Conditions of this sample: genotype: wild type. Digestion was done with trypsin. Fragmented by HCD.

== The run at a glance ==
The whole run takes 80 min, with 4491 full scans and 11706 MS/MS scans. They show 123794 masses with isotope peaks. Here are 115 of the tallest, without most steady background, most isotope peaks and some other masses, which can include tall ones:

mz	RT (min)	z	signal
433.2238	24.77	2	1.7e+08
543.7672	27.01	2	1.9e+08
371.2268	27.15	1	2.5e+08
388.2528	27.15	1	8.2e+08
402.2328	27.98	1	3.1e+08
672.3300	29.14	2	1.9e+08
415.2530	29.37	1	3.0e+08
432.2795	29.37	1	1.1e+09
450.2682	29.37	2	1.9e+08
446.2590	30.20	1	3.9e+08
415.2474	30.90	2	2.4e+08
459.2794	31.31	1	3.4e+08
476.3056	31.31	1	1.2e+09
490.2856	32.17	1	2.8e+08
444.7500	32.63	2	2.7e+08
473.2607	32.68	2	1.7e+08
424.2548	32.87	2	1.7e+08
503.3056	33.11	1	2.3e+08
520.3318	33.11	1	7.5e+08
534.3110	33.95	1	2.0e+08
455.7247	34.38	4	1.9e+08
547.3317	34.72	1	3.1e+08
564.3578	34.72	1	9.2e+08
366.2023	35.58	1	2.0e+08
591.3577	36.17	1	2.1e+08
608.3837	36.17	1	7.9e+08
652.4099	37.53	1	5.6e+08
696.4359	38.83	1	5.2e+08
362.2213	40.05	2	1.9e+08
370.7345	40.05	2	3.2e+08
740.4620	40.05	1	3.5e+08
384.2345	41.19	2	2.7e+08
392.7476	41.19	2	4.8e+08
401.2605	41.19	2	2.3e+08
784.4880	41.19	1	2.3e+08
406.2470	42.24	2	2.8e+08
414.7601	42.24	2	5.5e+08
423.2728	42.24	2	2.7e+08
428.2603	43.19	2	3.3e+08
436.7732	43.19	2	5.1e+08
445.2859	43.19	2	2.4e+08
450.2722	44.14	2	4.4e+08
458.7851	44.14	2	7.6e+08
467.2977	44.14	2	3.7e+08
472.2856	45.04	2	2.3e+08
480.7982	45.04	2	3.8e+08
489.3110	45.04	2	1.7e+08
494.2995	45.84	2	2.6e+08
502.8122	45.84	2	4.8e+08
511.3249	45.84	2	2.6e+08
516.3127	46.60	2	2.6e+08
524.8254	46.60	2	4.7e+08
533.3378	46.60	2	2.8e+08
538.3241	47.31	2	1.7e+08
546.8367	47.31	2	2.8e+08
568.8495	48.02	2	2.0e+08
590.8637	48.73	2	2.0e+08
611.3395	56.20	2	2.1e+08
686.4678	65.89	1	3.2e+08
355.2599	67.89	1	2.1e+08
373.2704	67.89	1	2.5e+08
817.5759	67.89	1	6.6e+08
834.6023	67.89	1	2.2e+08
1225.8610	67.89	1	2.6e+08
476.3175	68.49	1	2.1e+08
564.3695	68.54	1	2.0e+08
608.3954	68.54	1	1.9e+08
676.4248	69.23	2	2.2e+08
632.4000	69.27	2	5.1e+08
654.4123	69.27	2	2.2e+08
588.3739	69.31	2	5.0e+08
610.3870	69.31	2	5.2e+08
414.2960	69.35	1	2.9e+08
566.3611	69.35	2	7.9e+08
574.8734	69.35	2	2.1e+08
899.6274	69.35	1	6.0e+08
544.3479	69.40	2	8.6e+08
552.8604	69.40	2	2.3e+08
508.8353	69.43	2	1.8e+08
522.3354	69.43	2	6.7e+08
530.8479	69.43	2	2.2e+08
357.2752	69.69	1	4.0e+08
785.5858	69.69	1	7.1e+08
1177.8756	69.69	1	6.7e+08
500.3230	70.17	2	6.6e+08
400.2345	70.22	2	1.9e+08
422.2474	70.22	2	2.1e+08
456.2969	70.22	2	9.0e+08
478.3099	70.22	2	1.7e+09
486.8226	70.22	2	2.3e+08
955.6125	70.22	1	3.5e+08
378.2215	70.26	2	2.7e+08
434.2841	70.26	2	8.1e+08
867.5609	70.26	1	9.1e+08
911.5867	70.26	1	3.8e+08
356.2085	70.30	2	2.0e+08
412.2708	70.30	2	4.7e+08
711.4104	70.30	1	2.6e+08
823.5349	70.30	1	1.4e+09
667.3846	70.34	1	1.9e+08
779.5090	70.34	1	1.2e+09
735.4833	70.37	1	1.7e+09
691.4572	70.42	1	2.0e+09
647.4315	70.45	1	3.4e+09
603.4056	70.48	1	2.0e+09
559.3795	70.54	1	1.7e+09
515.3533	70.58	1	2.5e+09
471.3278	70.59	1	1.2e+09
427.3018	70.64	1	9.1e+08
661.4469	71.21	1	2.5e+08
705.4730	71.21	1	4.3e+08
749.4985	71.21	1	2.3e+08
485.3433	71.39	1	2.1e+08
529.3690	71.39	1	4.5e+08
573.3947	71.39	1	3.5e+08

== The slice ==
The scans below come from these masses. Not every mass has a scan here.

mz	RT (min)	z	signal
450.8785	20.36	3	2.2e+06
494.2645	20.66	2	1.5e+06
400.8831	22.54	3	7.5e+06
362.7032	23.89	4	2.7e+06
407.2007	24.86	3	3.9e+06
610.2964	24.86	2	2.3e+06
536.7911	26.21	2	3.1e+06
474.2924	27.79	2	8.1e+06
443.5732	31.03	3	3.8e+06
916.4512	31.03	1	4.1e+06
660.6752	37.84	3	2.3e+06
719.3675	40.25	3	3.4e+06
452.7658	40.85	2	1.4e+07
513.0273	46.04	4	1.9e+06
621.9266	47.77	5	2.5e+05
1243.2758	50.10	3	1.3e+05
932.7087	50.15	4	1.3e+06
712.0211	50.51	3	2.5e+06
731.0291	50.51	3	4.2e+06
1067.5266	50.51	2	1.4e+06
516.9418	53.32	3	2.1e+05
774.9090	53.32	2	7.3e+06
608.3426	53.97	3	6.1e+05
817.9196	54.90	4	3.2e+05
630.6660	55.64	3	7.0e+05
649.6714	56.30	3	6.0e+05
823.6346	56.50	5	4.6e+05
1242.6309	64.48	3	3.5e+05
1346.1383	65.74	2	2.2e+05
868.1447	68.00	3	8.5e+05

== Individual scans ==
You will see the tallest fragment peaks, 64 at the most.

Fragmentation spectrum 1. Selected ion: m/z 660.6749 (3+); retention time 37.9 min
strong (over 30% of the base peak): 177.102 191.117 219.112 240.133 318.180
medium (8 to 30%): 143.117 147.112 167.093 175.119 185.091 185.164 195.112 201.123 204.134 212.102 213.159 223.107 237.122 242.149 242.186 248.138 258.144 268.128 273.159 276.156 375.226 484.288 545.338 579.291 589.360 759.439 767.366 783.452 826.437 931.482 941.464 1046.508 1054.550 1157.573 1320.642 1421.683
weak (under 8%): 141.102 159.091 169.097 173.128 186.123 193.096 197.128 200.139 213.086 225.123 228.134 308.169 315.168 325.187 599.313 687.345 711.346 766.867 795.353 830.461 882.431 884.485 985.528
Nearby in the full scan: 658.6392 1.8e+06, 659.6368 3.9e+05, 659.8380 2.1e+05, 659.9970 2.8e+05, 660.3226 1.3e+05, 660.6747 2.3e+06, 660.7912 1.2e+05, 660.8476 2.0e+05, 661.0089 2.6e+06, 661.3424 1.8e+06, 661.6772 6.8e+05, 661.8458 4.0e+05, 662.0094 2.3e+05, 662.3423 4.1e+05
Possible peptides: none found

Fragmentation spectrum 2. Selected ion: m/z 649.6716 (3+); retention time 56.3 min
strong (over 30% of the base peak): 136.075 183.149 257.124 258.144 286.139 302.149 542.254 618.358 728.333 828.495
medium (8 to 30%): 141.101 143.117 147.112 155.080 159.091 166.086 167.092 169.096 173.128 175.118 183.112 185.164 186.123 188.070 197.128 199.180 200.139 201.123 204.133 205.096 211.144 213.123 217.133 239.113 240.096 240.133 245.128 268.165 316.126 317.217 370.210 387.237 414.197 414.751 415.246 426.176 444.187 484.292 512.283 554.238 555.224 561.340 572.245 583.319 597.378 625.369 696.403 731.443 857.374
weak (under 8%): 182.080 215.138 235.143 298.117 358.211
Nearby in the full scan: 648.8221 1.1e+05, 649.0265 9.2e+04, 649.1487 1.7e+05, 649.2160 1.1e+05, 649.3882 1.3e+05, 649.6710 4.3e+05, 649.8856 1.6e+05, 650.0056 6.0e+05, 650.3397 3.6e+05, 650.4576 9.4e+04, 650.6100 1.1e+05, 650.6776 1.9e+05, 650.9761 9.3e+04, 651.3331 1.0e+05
Possible peptides:
1. [+57.0215]-DIQQWEYVPLGPFLGK, probability 0.75
2. other, probability 0.25
Fragment annotation: Imm-Y 136.075, y8 828.495, a2 258.144, y6 618.358, int(PL-CO) 183.149, int(QQ) 257.124, b5 728.333, int(GPF) 302.149, b4 542.254, b2 286.139, Imm-W 159.091, y7 731.443, y5 561.340, int(PLGPFL) 625.369, b3 414.197, y8 2+ 414.751, y3 317.217, int(PLGPF) 512.283, b6 857.374, y2 204.133, int(PL) 211.144, int(PLG) 268.165, int(QWE-H2O) 426.176, int(PF) 245.128, y1 147.112, int(PF-CO) 217.133, int(QWE) 444.187, int(WE) 316.126, y2-H2O 186.123, int(VP) 197.128, int(IQQ) 370.210, int(GP) 155.080, int(QQWE) 572.245, int(WE-H2O) 298.117, int(PFL) 358.211

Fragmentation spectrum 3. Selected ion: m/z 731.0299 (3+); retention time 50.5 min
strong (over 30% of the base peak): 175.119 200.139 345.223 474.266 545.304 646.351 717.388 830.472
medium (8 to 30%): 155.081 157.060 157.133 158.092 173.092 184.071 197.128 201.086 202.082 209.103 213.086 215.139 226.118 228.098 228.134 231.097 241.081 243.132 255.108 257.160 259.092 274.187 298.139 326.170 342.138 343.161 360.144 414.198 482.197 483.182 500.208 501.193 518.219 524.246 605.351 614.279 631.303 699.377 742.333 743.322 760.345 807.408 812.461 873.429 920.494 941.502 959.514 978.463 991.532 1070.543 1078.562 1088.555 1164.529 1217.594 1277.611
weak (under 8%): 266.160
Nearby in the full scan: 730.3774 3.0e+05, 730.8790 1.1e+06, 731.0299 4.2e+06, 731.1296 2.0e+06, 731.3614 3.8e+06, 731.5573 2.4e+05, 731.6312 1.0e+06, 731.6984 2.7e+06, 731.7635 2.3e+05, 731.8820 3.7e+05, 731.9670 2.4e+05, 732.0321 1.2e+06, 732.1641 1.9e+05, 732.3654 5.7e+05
Possible peptides:
1. [+57.0215]-GSASSALELTEEELATAEAVR, probability 0.65
2. other, probability 0.35
Fragment annotation: y7 717.388, y6 646.351, y5 545.304, y4 474.266, y1 175.119, y3 345.223, y8 830.472, int(EE-H2O) 241.081, int(EE) 259.092, y9 959.514, b2-H2O 184.071, y7-H2O 699.377, int(AT-H2O) 155.081, b6-H2O 500.208, int(TE-H2O) 213.086, y2 274.187, int(TE) 231.097, b3-H2O 255.108, b8 760.345, y10 1088.555, b2 202.082, int(LT-H2O) 197.128, b4-H2O 342.138, b6 518.219, int(LE) 243.132, int(LT) 215.139, b7 631.303, y9-H2O 941.502, y8-H2O 812.461, y2-NH3 257.160, y1-NH3 158.092, b9 873.429, y10-H2O 1070.543, int(AT) 173.092, b8-H2O 742.333, int(AE) 201.086, y11 1217.594

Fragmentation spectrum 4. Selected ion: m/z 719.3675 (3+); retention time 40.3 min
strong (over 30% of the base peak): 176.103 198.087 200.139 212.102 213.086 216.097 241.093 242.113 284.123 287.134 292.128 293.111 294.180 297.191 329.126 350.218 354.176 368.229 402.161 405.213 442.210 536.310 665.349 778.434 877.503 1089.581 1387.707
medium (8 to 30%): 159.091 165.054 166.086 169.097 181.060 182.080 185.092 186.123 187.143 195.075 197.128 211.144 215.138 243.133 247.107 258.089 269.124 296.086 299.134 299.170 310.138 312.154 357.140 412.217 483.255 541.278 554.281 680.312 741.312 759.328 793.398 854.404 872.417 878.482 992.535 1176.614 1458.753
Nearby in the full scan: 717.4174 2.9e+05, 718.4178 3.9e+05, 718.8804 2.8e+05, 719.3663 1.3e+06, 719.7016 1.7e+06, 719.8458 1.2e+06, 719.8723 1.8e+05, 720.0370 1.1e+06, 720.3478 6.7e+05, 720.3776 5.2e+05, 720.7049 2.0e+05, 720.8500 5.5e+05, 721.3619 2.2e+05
Possible peptides:
1. [+57.0215]-TQDPAKAPNSPDVLEIEFK, probability 0.75
2. other, probability 0.25
Fragment annotation: y2 294.180, int(PAKA) 368.229, b2 287.134, y12 1387.707, b3 402.161, y9 1089.581, y6 778.434, int(PAK) 297.191, y4 536.310, y7 877.503, y3-H2O 405.213, y5 665.349, int(DPA) 284.123, int(PDV) 312.154, b2-H2O 269.124, y8 992.535, int(PDVLE) 554.281, y13 1458.753, int(PNS) 299.134, int(DPAK) 412.217, y10 1176.614

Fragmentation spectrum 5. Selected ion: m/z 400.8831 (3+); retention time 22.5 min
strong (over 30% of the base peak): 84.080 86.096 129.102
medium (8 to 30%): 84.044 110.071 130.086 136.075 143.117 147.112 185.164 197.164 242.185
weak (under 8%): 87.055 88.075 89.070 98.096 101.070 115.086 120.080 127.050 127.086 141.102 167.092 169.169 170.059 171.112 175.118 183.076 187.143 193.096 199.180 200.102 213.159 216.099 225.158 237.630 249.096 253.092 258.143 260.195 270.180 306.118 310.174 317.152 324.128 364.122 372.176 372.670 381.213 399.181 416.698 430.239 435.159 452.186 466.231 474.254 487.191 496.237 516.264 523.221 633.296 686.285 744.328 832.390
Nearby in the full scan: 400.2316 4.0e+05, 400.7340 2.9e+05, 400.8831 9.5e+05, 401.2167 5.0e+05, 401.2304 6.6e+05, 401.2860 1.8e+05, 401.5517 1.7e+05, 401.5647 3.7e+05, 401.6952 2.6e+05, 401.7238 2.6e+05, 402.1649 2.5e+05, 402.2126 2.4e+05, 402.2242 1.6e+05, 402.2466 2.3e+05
Possible peptides:
1. [+57.0215]-VLVAQHDAYK, probability 0.75
2. other, probability 0.25
Fragment annotation: a1 129.102, Imm-K-NH3 84.080, Imm-L/I 86.096, a2 242.185, int(VA-CO) 143.117, y1 147.112, int(LV-CO) 185.164, y1-NH3 130.086, Imm-Y 136.075, Imm-Q-NH3 84.044, Imm-H 110.071, Imm-Q 101.070, y5 633.296, y7 832.390, int(HD) 253.092, y7 2+ 416.698, int(LV) 213.159, int(AQ) 200.102, y4 496.237, int(VA) 171.112, y6-NH3 2+ 372.670, y3 381.213, int(HDA) 324.128, y6-H2O 2+ 372.176, y2 310.174, int(AQHD) 452.186, b2 270.180, y6-NH3 744.328, int(HDAY) 487.191, y5 2+ 317.152, y8 2+ 466.231

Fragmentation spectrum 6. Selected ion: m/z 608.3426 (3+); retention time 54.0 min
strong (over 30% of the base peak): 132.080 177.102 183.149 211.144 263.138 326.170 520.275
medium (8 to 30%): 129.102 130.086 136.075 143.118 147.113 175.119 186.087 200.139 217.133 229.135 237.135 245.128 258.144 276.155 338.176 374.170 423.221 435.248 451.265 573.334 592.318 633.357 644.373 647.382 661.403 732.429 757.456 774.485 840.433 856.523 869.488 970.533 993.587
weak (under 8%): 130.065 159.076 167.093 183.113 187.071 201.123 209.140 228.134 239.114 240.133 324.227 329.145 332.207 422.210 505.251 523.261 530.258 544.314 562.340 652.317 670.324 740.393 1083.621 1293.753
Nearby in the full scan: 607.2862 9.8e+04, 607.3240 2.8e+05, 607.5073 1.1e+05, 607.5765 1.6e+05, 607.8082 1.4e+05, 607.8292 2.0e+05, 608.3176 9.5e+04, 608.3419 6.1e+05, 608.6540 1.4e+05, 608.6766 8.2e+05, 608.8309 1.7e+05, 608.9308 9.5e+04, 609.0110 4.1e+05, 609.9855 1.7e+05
Possible peptides:
1. [+57.0215]-FPLDPLITHVLPFEK, probability 0.50
2. FPLD[+57.0215]PLITHVLPFEK, probability 0.10
3. other, probability 0.40
The site of the modification is ambiguous.
Fragment annotation for the leading candidate: a1 177.102, y4 520.275, int(PLD) 326.170, y1-H2O 129.102, y5 633.357, y8 970.533, y2-H2O 258.144, y11 2+ 647.382, y1 147.113, y6 732.429, y1-NH3 130.086, int(PFE) 374.170, int(PLITHV) 661.403, y3 423.221, y7 869.488, y2 276.155, int(ITHV) 451.265, y7 2+ 435.248, int(PLI) 324.227, y11 1293.753, b4 530.258, y9 1083.621, b6 740.393

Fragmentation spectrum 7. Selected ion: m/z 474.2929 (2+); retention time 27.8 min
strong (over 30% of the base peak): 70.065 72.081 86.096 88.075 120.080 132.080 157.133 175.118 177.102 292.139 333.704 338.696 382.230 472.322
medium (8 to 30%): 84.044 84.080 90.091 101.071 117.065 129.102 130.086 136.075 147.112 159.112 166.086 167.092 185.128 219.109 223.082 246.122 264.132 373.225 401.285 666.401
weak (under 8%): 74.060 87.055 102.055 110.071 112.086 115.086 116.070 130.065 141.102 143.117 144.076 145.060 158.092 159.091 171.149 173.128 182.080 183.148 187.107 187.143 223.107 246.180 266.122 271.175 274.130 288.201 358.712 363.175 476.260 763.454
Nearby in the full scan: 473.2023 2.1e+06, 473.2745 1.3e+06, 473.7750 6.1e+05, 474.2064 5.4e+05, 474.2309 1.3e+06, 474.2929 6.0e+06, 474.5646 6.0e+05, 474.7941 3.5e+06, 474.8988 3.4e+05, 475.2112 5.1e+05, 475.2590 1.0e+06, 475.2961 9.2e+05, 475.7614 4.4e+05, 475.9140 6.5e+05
Possible peptides: unknown

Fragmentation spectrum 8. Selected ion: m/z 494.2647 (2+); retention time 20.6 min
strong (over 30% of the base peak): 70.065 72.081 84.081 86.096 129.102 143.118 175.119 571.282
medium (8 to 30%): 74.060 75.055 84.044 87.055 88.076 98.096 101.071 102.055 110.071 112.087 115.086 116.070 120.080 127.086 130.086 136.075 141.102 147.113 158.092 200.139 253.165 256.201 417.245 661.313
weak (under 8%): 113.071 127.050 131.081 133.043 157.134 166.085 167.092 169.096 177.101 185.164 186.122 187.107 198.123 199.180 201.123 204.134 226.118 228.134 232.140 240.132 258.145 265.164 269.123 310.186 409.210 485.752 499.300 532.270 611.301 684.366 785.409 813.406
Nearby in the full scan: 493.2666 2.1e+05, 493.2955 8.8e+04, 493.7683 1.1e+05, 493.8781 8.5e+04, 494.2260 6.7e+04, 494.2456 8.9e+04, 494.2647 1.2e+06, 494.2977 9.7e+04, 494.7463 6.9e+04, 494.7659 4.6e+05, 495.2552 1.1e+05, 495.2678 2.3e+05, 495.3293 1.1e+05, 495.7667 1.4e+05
Possible peptides:
1. [+57.0215]-LREDLER, probability 0.80
2. other, probability 0.20
Fragment annotation: a1 143.118, y1 175.119, Imm-L/I 86.096, b4 571.282, y3 417.245, y1-NH3 158.092, Imm-E-H2O 84.044, Imm-E 102.055, y5 661.313, Imm-R-NH3 112.087, b5 684.366, b6 813.406, y4 532.270, parent-NH3 2+ 485.752, y6 2+ 409.210, b2-NH3 310.186, a6 785.409

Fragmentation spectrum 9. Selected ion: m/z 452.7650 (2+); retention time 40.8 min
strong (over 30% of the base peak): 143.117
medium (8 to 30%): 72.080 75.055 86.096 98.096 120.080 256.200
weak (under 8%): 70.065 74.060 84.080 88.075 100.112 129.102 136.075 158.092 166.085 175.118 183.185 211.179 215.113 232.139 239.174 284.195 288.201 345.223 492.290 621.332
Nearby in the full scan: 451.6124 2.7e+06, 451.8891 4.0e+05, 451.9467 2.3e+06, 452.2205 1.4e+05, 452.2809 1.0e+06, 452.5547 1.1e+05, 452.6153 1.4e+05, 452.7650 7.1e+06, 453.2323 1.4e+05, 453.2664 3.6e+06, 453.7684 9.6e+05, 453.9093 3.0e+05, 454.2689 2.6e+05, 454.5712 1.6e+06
Possible peptides:
1. [+57.0215]-ILEFLGR, probability 0.75
2. other, probability 0.25
Fragment annotation: a1 143.117, a2 256.200, Imm-L/I 86.096, Imm-F 120.080, y5 621.332, y4 492.290, y1 175.118, y2 232.139, y3 345.223, b2 284.195, y1-NH3 158.092, y2-NH3 215.113

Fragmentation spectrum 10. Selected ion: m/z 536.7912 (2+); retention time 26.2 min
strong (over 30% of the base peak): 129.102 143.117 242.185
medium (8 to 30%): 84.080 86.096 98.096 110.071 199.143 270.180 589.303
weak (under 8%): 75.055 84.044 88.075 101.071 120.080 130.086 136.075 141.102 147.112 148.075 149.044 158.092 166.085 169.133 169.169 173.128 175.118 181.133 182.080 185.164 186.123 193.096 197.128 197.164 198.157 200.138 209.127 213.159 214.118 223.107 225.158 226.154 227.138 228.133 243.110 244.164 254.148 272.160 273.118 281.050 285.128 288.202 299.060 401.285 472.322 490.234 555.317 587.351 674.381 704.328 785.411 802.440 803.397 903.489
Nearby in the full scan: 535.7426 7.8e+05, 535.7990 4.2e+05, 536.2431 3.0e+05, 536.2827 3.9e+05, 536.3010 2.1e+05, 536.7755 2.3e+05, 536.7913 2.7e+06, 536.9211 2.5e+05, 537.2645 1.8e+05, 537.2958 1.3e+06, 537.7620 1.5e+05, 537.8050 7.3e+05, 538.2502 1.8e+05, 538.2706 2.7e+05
Possible peptides:
1. [+57.0215]-VLVDVSNNR, probability 0.70
2. other, probability 0.30
Fragment annotation: a1 129.102, a2 242.185, Imm-L/I 86.096, b2 270.180, y5 589.303, y1 175.118, y7 803.397, y6 704.328, int(LV-CO) 185.164, y4 490.234, int(LV) 213.159, y1-NH3 158.092

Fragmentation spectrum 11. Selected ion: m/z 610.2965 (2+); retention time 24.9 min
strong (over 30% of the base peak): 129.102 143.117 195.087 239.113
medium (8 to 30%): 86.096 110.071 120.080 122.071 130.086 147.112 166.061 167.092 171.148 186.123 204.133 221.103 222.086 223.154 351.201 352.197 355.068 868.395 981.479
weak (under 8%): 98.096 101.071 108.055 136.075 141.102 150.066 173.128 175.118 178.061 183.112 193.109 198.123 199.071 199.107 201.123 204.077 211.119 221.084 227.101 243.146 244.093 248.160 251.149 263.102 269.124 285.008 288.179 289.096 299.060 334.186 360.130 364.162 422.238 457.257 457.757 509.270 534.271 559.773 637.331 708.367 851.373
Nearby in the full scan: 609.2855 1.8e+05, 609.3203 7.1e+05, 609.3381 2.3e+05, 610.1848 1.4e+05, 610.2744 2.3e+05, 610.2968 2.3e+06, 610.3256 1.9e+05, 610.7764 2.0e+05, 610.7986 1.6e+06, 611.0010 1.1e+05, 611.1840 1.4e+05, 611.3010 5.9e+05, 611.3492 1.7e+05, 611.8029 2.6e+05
Possible peptides:
1. THIC[+57.0215]AGASAFGK, probability 0.99
Fragment annotation: b2 239.113, y1-H2O 129.102, Imm-H 110.071, b3 352.197, Imm-F 120.080, y2 204.133, y1 147.112, Imm-L/I 86.096, y1-NH3 130.086, y3 351.201, y9 868.395, y2-H2O 186.123, b2-H2O 221.103, y10 981.479, int(HI-CO) 223.154, y5 509.270, y4 422.238, y8 708.367, y7 637.331, b3-H2O 334.186, a2 211.119, int(HI) 251.149, b9-H2O 851.373, int(C[+57.0215]AG) 289.096, int(C[+57.0215]AGA) 360.130, y11 2+ 559.773

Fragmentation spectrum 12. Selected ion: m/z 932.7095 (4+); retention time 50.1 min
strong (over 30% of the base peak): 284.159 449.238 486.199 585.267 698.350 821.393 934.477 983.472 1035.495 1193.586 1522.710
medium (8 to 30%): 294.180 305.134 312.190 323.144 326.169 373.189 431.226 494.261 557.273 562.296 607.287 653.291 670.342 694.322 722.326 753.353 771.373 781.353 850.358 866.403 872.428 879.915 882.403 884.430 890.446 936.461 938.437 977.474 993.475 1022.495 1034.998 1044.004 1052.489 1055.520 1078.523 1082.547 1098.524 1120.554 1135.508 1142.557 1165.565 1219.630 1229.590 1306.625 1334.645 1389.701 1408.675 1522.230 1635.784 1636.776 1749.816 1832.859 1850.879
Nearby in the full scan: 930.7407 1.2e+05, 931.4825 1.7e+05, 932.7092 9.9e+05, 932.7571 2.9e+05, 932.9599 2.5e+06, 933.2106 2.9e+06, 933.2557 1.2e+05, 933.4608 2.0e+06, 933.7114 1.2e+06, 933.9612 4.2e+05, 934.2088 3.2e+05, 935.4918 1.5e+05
Possible peptides:
1. VHPDLC[+57.0215]VIWVDAHTDINTPLTTSSGNLHGQPVSF, probability 0.90
Fragment annotation: y4 449.238, int(PDLC[+57.0215]V) 585.267, b8 934.477, int(PDLC[+57.0215]VI) 698.350, int(PVS) 284.159, b7 821.393, b18-NH3 2+ 1035.495, int(PDLC[+57.0215]) 486.199, int(PDL) 326.169, b18-H2O 2+ 1034.998, int(TPL-H2O) 294.180, b16 2+ 936.461, y10 1055.520, b17 2+ 993.475, b6 722.326, int(HGQ) 323.144, int(TPL) 312.190, b18 2+ 1044.004, y7 771.373, b9 1120.554, y11 1142.557, b15 2+ 879.915, y4-H2O 431.226, int(LC[+57.0215]V) 373.189, b10 1219.630, b11 1334.645, y12 1229.590, b5 562.296

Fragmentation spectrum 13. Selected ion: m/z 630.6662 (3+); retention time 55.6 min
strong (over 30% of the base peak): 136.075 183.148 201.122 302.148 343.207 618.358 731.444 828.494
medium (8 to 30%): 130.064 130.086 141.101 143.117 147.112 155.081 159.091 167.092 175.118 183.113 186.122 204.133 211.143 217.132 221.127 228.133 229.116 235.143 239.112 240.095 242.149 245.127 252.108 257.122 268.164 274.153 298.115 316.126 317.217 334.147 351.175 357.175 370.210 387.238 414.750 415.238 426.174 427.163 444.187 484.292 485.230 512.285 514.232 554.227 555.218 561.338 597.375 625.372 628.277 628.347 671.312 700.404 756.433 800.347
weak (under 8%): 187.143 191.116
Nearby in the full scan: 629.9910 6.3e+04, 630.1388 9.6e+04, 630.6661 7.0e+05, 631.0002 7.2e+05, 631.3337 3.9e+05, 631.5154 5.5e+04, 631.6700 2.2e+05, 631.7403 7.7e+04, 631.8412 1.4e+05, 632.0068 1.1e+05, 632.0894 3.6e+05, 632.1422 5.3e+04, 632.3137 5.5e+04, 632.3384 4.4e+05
Possible peptides:
1. DIQQWEYVPLGPFLGK, probability 0.99
Fragment annotation: Imm-Y 136.075, y8 828.494, y6 618.358, a2 201.122, int(PL-CO) 183.148, y7 731.444, int(GPF) 302.148, Imm-W 159.091, y5 561.338, y8 2+ 414.750, y3 317.217, y2 204.133, int(QQ) 257.122, int(WE) 316.126, int(QWE-H2O) 426.174, int(PLGPFL) 625.372, int(PF) 245.127, b2 229.116, int(PL) 211.143, int(PLGPF) 512.285, b6 800.347, int(PLG) 268.164, y1-NH3 130.086, y1 147.112, int(PF-CO) 217.132, b3 357.175, int(WE-H2O) 298.115, int(GP) 155.081, y2-H2O 186.122, b4 485.230, b5 671.312, int(QWE) 444.187, int(IQ) 242.149

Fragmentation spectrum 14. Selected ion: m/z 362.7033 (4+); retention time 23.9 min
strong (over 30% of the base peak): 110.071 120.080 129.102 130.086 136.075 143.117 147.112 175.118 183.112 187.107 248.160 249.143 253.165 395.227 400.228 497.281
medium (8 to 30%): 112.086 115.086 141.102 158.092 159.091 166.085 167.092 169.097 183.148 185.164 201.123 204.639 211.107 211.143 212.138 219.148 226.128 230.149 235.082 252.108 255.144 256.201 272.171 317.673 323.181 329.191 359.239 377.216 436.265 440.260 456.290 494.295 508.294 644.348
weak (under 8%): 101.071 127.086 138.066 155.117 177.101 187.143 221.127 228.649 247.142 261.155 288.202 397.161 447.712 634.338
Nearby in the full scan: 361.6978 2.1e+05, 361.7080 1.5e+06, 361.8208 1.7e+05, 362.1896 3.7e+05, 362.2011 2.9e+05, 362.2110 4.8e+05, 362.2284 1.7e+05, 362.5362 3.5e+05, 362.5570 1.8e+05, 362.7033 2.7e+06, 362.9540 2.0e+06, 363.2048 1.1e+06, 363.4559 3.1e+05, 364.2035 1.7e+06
Possible peptides:
1. [+57.0215]-LRPLYNHPAGPR, probability 0.60
2. other, probability 0.40
Fragment annotation: Imm-H 110.071, y5 497.281, a1 143.117, Imm-Y 136.075, y1 175.118, y4 400.228, y5 2+ 249.143, y3 329.191, y2 272.171, Imm-R-NH3 112.086, y2-NH3 255.144, y1-NH3 158.092, y6 2+ 317.673, y6 634.338, y8-NH3 2+ 447.712

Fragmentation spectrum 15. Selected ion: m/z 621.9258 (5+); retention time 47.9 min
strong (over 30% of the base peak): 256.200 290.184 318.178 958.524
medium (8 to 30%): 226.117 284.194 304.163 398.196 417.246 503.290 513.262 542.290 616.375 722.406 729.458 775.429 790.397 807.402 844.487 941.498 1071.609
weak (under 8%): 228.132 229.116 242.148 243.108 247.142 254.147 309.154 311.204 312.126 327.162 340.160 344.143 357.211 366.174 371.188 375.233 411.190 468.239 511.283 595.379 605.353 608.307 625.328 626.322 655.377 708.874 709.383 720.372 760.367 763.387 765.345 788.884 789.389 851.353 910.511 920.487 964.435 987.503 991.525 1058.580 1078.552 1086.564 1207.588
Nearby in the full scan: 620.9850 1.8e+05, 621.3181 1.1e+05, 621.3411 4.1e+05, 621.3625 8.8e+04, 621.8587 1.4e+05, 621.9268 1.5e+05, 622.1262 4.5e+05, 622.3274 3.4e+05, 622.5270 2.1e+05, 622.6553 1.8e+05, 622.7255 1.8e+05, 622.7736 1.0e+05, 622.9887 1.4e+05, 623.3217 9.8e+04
Possible peptides:
1. K[+114.0317]VADALANAAGHLDDLPGALSALSDLHAHK, probability 0.40
2. other, probability 0.60
Fragment annotation: y7 807.402, y7-H2O 789.389, y8 920.487, y10 1078.552, b15 2+ 788.884, y9 991.525, y6 720.372, y5 605.353, y14 2+ 708.874, b12-H2O 2+ 608.307

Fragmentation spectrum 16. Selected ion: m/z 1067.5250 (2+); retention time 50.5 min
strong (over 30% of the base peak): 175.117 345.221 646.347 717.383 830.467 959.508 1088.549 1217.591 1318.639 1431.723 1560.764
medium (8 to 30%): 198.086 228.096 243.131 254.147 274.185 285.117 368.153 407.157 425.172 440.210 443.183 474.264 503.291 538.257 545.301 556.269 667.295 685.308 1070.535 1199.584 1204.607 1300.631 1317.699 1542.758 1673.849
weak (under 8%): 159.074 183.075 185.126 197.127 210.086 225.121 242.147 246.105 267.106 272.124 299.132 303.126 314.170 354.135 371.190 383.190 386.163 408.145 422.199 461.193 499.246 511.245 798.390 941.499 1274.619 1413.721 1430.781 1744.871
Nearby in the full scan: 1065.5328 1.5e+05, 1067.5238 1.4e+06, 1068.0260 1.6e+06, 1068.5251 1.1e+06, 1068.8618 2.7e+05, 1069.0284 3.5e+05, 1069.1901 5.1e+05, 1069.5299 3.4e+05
Possible peptides:
1. GSASSALELTEEELATAEAVR, probability 0.99
Fragment annotation: y12 1318.639, y13 1431.723, y7 717.383, y10 1088.549, y6 646.347, y11 1217.591, y14 1560.764, y8 830.467, y9 959.508, y3 345.221, y1 175.117, y5 545.301, y15 1673.849, y4 474.264, int(SAS-H2O) 228.096, y14-H2O 1542.758, int(LE) 243.131, y11-H2O 1199.584, b6-H2O 443.183, b7-H2O 556.269, b8-H2O 685.308, b3-H2O 198.086, y10-H2O 1070.535, y12-H2O 1300.631, y2 274.185, b4-H2O 285.117, y13-H2O 1413.721, int(AL) 185.126, y16 1744.871, y9-H2O 941.499, int(SAS) 246.105, int(AEA) 272.124, int(AEAV) 371.190, int(SA) 159.074, b4 303.126, b9-H2O 798.390, int(ALE) 314.170, int(LE-H2O) 225.121, b6 461.193

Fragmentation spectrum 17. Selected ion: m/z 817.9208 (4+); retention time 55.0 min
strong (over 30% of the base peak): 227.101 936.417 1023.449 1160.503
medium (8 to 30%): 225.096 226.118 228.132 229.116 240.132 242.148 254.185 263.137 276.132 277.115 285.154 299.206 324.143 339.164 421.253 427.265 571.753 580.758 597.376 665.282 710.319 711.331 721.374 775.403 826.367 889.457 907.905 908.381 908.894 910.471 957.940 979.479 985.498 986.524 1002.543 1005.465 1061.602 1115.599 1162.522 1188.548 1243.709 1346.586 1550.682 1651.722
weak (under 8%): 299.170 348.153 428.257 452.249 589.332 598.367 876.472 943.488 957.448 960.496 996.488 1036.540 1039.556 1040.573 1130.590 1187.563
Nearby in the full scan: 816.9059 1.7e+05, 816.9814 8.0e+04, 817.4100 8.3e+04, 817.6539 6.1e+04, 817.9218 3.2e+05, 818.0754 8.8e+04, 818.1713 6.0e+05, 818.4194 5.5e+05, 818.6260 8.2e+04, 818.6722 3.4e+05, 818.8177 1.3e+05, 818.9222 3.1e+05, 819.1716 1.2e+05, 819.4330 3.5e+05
Possible peptides:
1. [+57.0215]-IKQGLGLKFAELVYTGFWHSPEC[+57.0215]EFVR, probability 0.70
2. other, probability 0.30
Fragment annotation: y7 936.417, y8 1023.449, y9 1160.503, int(PE) 227.101, b2 299.206, int(VY) 263.137, y10 1346.586, y5 710.319, y9-H2O 2+ 571.753, int(EF) 277.115, int(GLG) 228.132, b3 427.265, y16-NH3 2+ 1005.465, int(WH) 324.143, y3 421.253, y9 2+ 580.758, y12 1550.682, int(HS) 225.096, y14 2+ 907.905, y10-NH3 2+ 665.282, b5 597.376, y13 2+ 826.367, y13 1651.722, y19 2+ 1187.563, int(QGL) 299.170, int(FAE) 348.153

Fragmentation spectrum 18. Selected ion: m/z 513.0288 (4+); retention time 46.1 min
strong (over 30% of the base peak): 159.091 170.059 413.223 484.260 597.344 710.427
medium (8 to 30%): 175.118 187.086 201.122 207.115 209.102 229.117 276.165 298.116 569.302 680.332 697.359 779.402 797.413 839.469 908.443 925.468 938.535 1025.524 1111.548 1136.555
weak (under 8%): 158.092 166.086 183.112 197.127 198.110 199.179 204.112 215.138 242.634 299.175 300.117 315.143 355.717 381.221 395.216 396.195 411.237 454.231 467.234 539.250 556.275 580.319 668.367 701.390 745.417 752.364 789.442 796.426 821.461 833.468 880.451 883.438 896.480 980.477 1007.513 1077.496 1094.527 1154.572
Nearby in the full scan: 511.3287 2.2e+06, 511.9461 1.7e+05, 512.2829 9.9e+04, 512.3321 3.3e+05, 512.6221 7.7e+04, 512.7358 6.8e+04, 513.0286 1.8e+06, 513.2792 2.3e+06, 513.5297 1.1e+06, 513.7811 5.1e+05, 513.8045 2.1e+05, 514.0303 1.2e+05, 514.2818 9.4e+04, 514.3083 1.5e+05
Possible peptides:
1. WQLRPSDVEVELLAHTR, probability 0.99
Fragment annotation: y4 484.260, y5 597.344, Imm-W 159.091, y6 710.427, y3 413.223, y7 839.469, y1 175.118, y2 276.165, int(VE) 229.117, y3 2+ 207.115, int(VE-CO) 201.122, b2-NH3 298.116, int(AH) 209.102, y8 938.535, b9 1111.548, y5 2+ 299.175, y4 2+ 242.634, b9 2+ 556.275, y7-H2O 821.461, b7 883.438, y1-NH3 158.092, int(PSD) 300.117, y3-NH3 396.195, b9-NH3 1094.527, y4-NH3 467.234, b2 315.143, y6 2+ 355.717, y3-H2O 2+ 198.110, y5-NH3 580.319, y3-H2O 395.216, y7-H2O 2+ 411.237

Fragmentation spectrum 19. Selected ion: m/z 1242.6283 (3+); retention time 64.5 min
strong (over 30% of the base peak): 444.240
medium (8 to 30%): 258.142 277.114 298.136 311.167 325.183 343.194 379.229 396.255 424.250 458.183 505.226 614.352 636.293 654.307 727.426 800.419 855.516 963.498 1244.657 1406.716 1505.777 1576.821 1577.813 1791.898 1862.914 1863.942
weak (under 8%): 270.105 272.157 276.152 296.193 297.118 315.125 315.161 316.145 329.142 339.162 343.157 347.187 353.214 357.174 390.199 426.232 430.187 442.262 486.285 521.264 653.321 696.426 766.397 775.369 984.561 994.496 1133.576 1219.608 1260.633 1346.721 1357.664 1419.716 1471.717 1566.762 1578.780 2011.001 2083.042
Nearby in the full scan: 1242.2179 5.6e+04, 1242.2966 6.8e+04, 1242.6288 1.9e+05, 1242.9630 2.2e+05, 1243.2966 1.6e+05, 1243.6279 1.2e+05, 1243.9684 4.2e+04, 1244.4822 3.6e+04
Possible peptides:
1. AGLTVNDIDIFEINEAFASQ[+0.9840]AVYC[+57.0215]VEKLGIPAEK, probability 0.55
2. AGLTVNDIDIFEIN[+0.9840]EAFASQAVYC[+57.0215]VEKLGIPAEK, probability 0.35
The site of the modification is ambiguous.
Fragment annotation for the leading candidate: y4 444.240, b4-H2O 325.183, int(PAE) 298.136, y2-H2O 258.142, y12 1406.716, y6 614.352, b5-H2O 424.250, y7 727.426, b4 343.194, int(NDID) 458.183, y14 M+1 1577.813, int(DIFE) 505.226, y13 1505.777, y17 1863.942, b7-NH3 654.307, y8 855.516, b17 1862.914, y14 1576.821, int(FE) 277.114, int(NEA) 315.125, int(GLT) 272.157, y2 276.152, int(EIN) 357.174, int(NDI) 343.157, y18 2011.001, int(VND) 329.142, b8-H2O 766.397, y4-H2O 426.232, y9 984.561, int(NEA-H2O) 297.118, int(TVN) 315.161, y22 2+ 1219.608, y3 347.187, int(TVND) 430.187, b7-H2O 653.321, int(IFE) 390.199, y24 2+ 1357.664, b5 442.262, b10-H2O 994.496, int(EIN-H2O) 339.162, y26 2+ 1471.717

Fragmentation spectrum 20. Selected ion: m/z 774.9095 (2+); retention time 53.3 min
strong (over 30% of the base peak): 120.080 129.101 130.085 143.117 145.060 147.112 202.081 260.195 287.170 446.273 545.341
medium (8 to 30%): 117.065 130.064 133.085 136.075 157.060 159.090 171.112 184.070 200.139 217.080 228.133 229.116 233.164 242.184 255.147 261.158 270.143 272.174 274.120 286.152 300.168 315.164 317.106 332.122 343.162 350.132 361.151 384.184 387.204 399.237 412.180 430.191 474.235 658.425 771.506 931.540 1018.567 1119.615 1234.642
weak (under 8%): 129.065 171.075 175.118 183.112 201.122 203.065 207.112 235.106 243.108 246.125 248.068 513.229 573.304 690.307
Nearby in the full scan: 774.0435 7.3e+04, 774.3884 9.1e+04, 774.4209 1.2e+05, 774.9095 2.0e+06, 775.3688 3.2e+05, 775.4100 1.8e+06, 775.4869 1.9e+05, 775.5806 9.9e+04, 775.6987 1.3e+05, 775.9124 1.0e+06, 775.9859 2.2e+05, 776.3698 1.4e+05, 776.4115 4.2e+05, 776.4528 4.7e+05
Possible peptides:
1. SGGLDTSC[+57.0215]ILVWLK, probability 0.99
Fragment annotation: b3 202.081, y3 446.273, y1 147.112, y2 260.195, int(GL-CO) 143.117, y1-H2O 129.101, a4 287.170, b2 145.060, y4 545.341, y1-NH3 130.085, int(WL-CO) 272.174, y5 658.425, y8 1018.567, Imm-W 159.090, int(GL) 171.112, y10 1234.642, int(DT) 217.080, y9 1119.615, int(WL) 300.168, int(VW) 286.152, int(LVW) 399.237, y7 931.540, int(C[+57.0215]IL) 387.204, int(SC[+57.0215]I) 361.151, b4 315.164, b5 430.191, a2 117.065, y6 771.506, y2-H2O 242.184, int(LD) 229.116, int(SC[+57.0215]IL) 474.235, int(C[+57.0215]I) 274.120, b5-H2O 412.180, int(GGL) 228.133, b3-H2O 184.070, int(C[+57.0215]I-CO) 246.125, int(SC[+57.0215]) 248.068, b6-H2O 513.229, int(LD-CO) 201.122

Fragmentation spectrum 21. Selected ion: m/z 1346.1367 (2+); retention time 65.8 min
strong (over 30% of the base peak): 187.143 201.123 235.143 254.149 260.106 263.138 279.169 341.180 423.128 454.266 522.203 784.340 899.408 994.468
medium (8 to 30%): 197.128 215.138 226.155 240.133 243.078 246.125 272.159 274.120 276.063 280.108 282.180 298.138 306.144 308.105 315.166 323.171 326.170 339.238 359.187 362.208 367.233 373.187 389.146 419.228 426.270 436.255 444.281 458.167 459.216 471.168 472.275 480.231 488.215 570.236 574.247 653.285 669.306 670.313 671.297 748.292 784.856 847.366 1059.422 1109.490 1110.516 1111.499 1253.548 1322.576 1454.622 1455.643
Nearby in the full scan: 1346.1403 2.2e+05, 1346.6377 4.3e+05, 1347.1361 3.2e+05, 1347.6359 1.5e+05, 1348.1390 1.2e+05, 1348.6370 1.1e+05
Possible peptides:
1. YVVC[+57.0215]FDPLDGSSNIDC[+57.0215]LVSIGTIF, probability 0.90
Fragment annotation: int(IGT-H2O) 254.149, b2 263.138, a2 235.143, y2 279.169, int(VC[+57.0215]FD) 522.203, b8 994.468, int(DPL) 326.170, b3 362.208, int(IDC[+57.0215]) 389.146, b9 1109.490, int(IGT) 272.159, b11 1253.548, y4-H2O 419.228, b5 669.306, b13 1454.622, int(C[+57.0215]LV) 373.187, int(SNI) 315.166, b12-H2O 1322.576, int(DC[+57.0215]LV) 488.215

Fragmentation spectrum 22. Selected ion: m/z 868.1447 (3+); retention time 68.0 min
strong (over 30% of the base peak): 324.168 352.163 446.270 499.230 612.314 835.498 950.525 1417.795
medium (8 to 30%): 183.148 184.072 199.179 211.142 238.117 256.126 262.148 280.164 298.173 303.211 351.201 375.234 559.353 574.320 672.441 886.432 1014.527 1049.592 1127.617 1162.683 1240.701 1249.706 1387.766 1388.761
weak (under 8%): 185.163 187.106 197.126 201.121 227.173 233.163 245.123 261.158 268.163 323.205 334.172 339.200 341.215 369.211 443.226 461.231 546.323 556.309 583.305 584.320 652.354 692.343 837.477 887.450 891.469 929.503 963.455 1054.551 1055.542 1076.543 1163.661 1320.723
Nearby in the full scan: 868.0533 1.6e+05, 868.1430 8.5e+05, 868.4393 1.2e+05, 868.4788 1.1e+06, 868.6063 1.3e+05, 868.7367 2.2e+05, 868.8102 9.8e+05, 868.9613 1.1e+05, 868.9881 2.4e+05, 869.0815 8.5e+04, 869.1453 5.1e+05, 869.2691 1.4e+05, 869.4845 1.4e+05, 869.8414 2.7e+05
Possible peptides:
1. [+57.0215]-FFFIPLSYLPASLVDYLLAISR, probability 0.75
2. other, probability 0.25
Fragment annotation: b3 499.230, b2 352.163, a2 324.168, y13 1417.795, y7 835.498, y8 950.525, b4 612.314, y4 446.270, y9 1049.592, int(PAS-H2O) 238.117, y5 559.353, y3 375.234, int(PLS-H2O) 280.164, y2 262.148, y11 1249.706, int(PAS) 256.126, y6 672.441, int(IP-CO) 183.148, int(PLSYL) 574.320, int(IP) 211.142, int(LL-CO) 199.179, int(PLS) 298.173, y10 1162.683, a4 584.320, int(PASLVD) 583.305, int(FI) 261.158, y2-NH3 245.123, int(FI-CO) 233.163, int(LS) 201.121, int(LPAS) 369.211, int(LL) 227.173, b7-H2O 891.469

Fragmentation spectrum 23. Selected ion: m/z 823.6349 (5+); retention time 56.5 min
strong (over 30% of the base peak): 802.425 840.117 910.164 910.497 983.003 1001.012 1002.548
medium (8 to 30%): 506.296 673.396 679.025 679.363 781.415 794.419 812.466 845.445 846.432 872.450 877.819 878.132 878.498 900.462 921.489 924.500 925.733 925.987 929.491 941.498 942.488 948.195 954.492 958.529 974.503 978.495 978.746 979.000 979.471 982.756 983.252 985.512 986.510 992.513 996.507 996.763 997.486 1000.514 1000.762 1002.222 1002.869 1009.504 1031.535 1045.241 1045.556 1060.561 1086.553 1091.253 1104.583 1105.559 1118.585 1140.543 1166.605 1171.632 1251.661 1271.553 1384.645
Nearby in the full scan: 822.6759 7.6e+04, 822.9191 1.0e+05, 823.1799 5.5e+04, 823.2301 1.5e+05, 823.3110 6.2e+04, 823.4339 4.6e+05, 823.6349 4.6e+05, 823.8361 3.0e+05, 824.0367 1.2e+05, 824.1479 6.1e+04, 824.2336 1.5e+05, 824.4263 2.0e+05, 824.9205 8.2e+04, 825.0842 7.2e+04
Possible peptides:
1. IANDNSLNHEYLPILGLAEFRSC[+57.0215]ASRLVLGDNSLAIR selected as M+2, probability 0.90
Fragment annotation: y25 3+ M+1 910.497, y25 3+ 910.164, y23 3+ 840.117, y27 3+ M+1 1002.548, y22 3+ 802.425, y6 673.396, y18 3+ M+1 679.363, y27 3+ 1002.222, y28 3+ 1045.241, b9 979.471, b11 1271.553, y9-NH3 941.498, b12 1384.645, y18 3+ 679.025, y9 958.529, y8 845.445, b21 3+ 794.419, y31 3+ 1166.605, y24 3+ 877.819, b24 3+ 900.462

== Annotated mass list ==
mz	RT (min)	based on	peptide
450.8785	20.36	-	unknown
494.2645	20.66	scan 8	[+57.0215]-LREDLER (uncertain)
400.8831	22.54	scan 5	[+57.0215]-VLVAQHDAYK (uncertain)
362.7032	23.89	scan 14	[+57.0215]-LRPLYNHPAGPR (uncertain)
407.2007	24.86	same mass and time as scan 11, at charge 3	THIC[+57.0215]AGASAFGK
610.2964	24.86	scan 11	THIC[+57.0215]AGASAFGK
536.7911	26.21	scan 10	[+57.0215]-VLVDVSNNR (uncertain)
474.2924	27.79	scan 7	unknown
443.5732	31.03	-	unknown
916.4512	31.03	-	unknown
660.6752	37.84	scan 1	unknown
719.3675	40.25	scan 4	[+57.0215]-TQDPAKAPNSPDVLEIEFK (uncertain)
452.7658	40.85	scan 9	[+57.0215]-ILEFLGR (uncertain)
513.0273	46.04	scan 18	WQLRPSDVEVELLAHTR
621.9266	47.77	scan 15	K[+114.0317]VADALANAAGHLDDLPGALSALSDLHAHK (only a guess)
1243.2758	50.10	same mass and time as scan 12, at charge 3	VHPDLC[+57.0215]VIWVDAHTDINTPLTTSSGNLHGQPVSF
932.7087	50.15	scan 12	VHPDLC[+57.0215]VIWVDAHTDINTPLTTSSGNLHGQPVSF
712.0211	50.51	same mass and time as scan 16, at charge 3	GSASSALELTEEELATAEAVR
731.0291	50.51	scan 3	[+57.0215]-GSASSALELTEEELATAEAVR (uncertain)
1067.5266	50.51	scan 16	GSASSALELTEEELATAEAVR
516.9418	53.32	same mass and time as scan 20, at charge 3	SGGLDTSC[+57.0215]ILVWLK
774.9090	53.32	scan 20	SGGLDTSC[+57.0215]ILVWLK
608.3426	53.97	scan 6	[+57.0215]-FPLDPLITHVLPFEK (uncertain)
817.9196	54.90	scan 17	[+57.0215]-IKQGLGLKFAELVYTGFWHSPEC[+57.0215]EFVR (uncertain)
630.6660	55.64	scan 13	DIQQWEYVPLGPFLGK
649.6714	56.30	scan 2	[+57.0215]-DIQQWEYVPLGPFLGK (uncertain)
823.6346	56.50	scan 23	IANDNSLNHEYLPILGLAEFRSC[+57.0215]ASRLVLGDNSLAIR selected as M+2
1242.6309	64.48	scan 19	AGLTVNDIDIFEINEAFASQ[+0.9840]AVYC[+57.0215]VEKLGIPAEK (site uncertain)
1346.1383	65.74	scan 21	YVVC[+57.0215]FDPLDGSSNIDC[+57.0215]LVSIGTIF
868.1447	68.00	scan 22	[+57.0215]-FFFIPLSYLPASLVDYLLAISR (uncertain)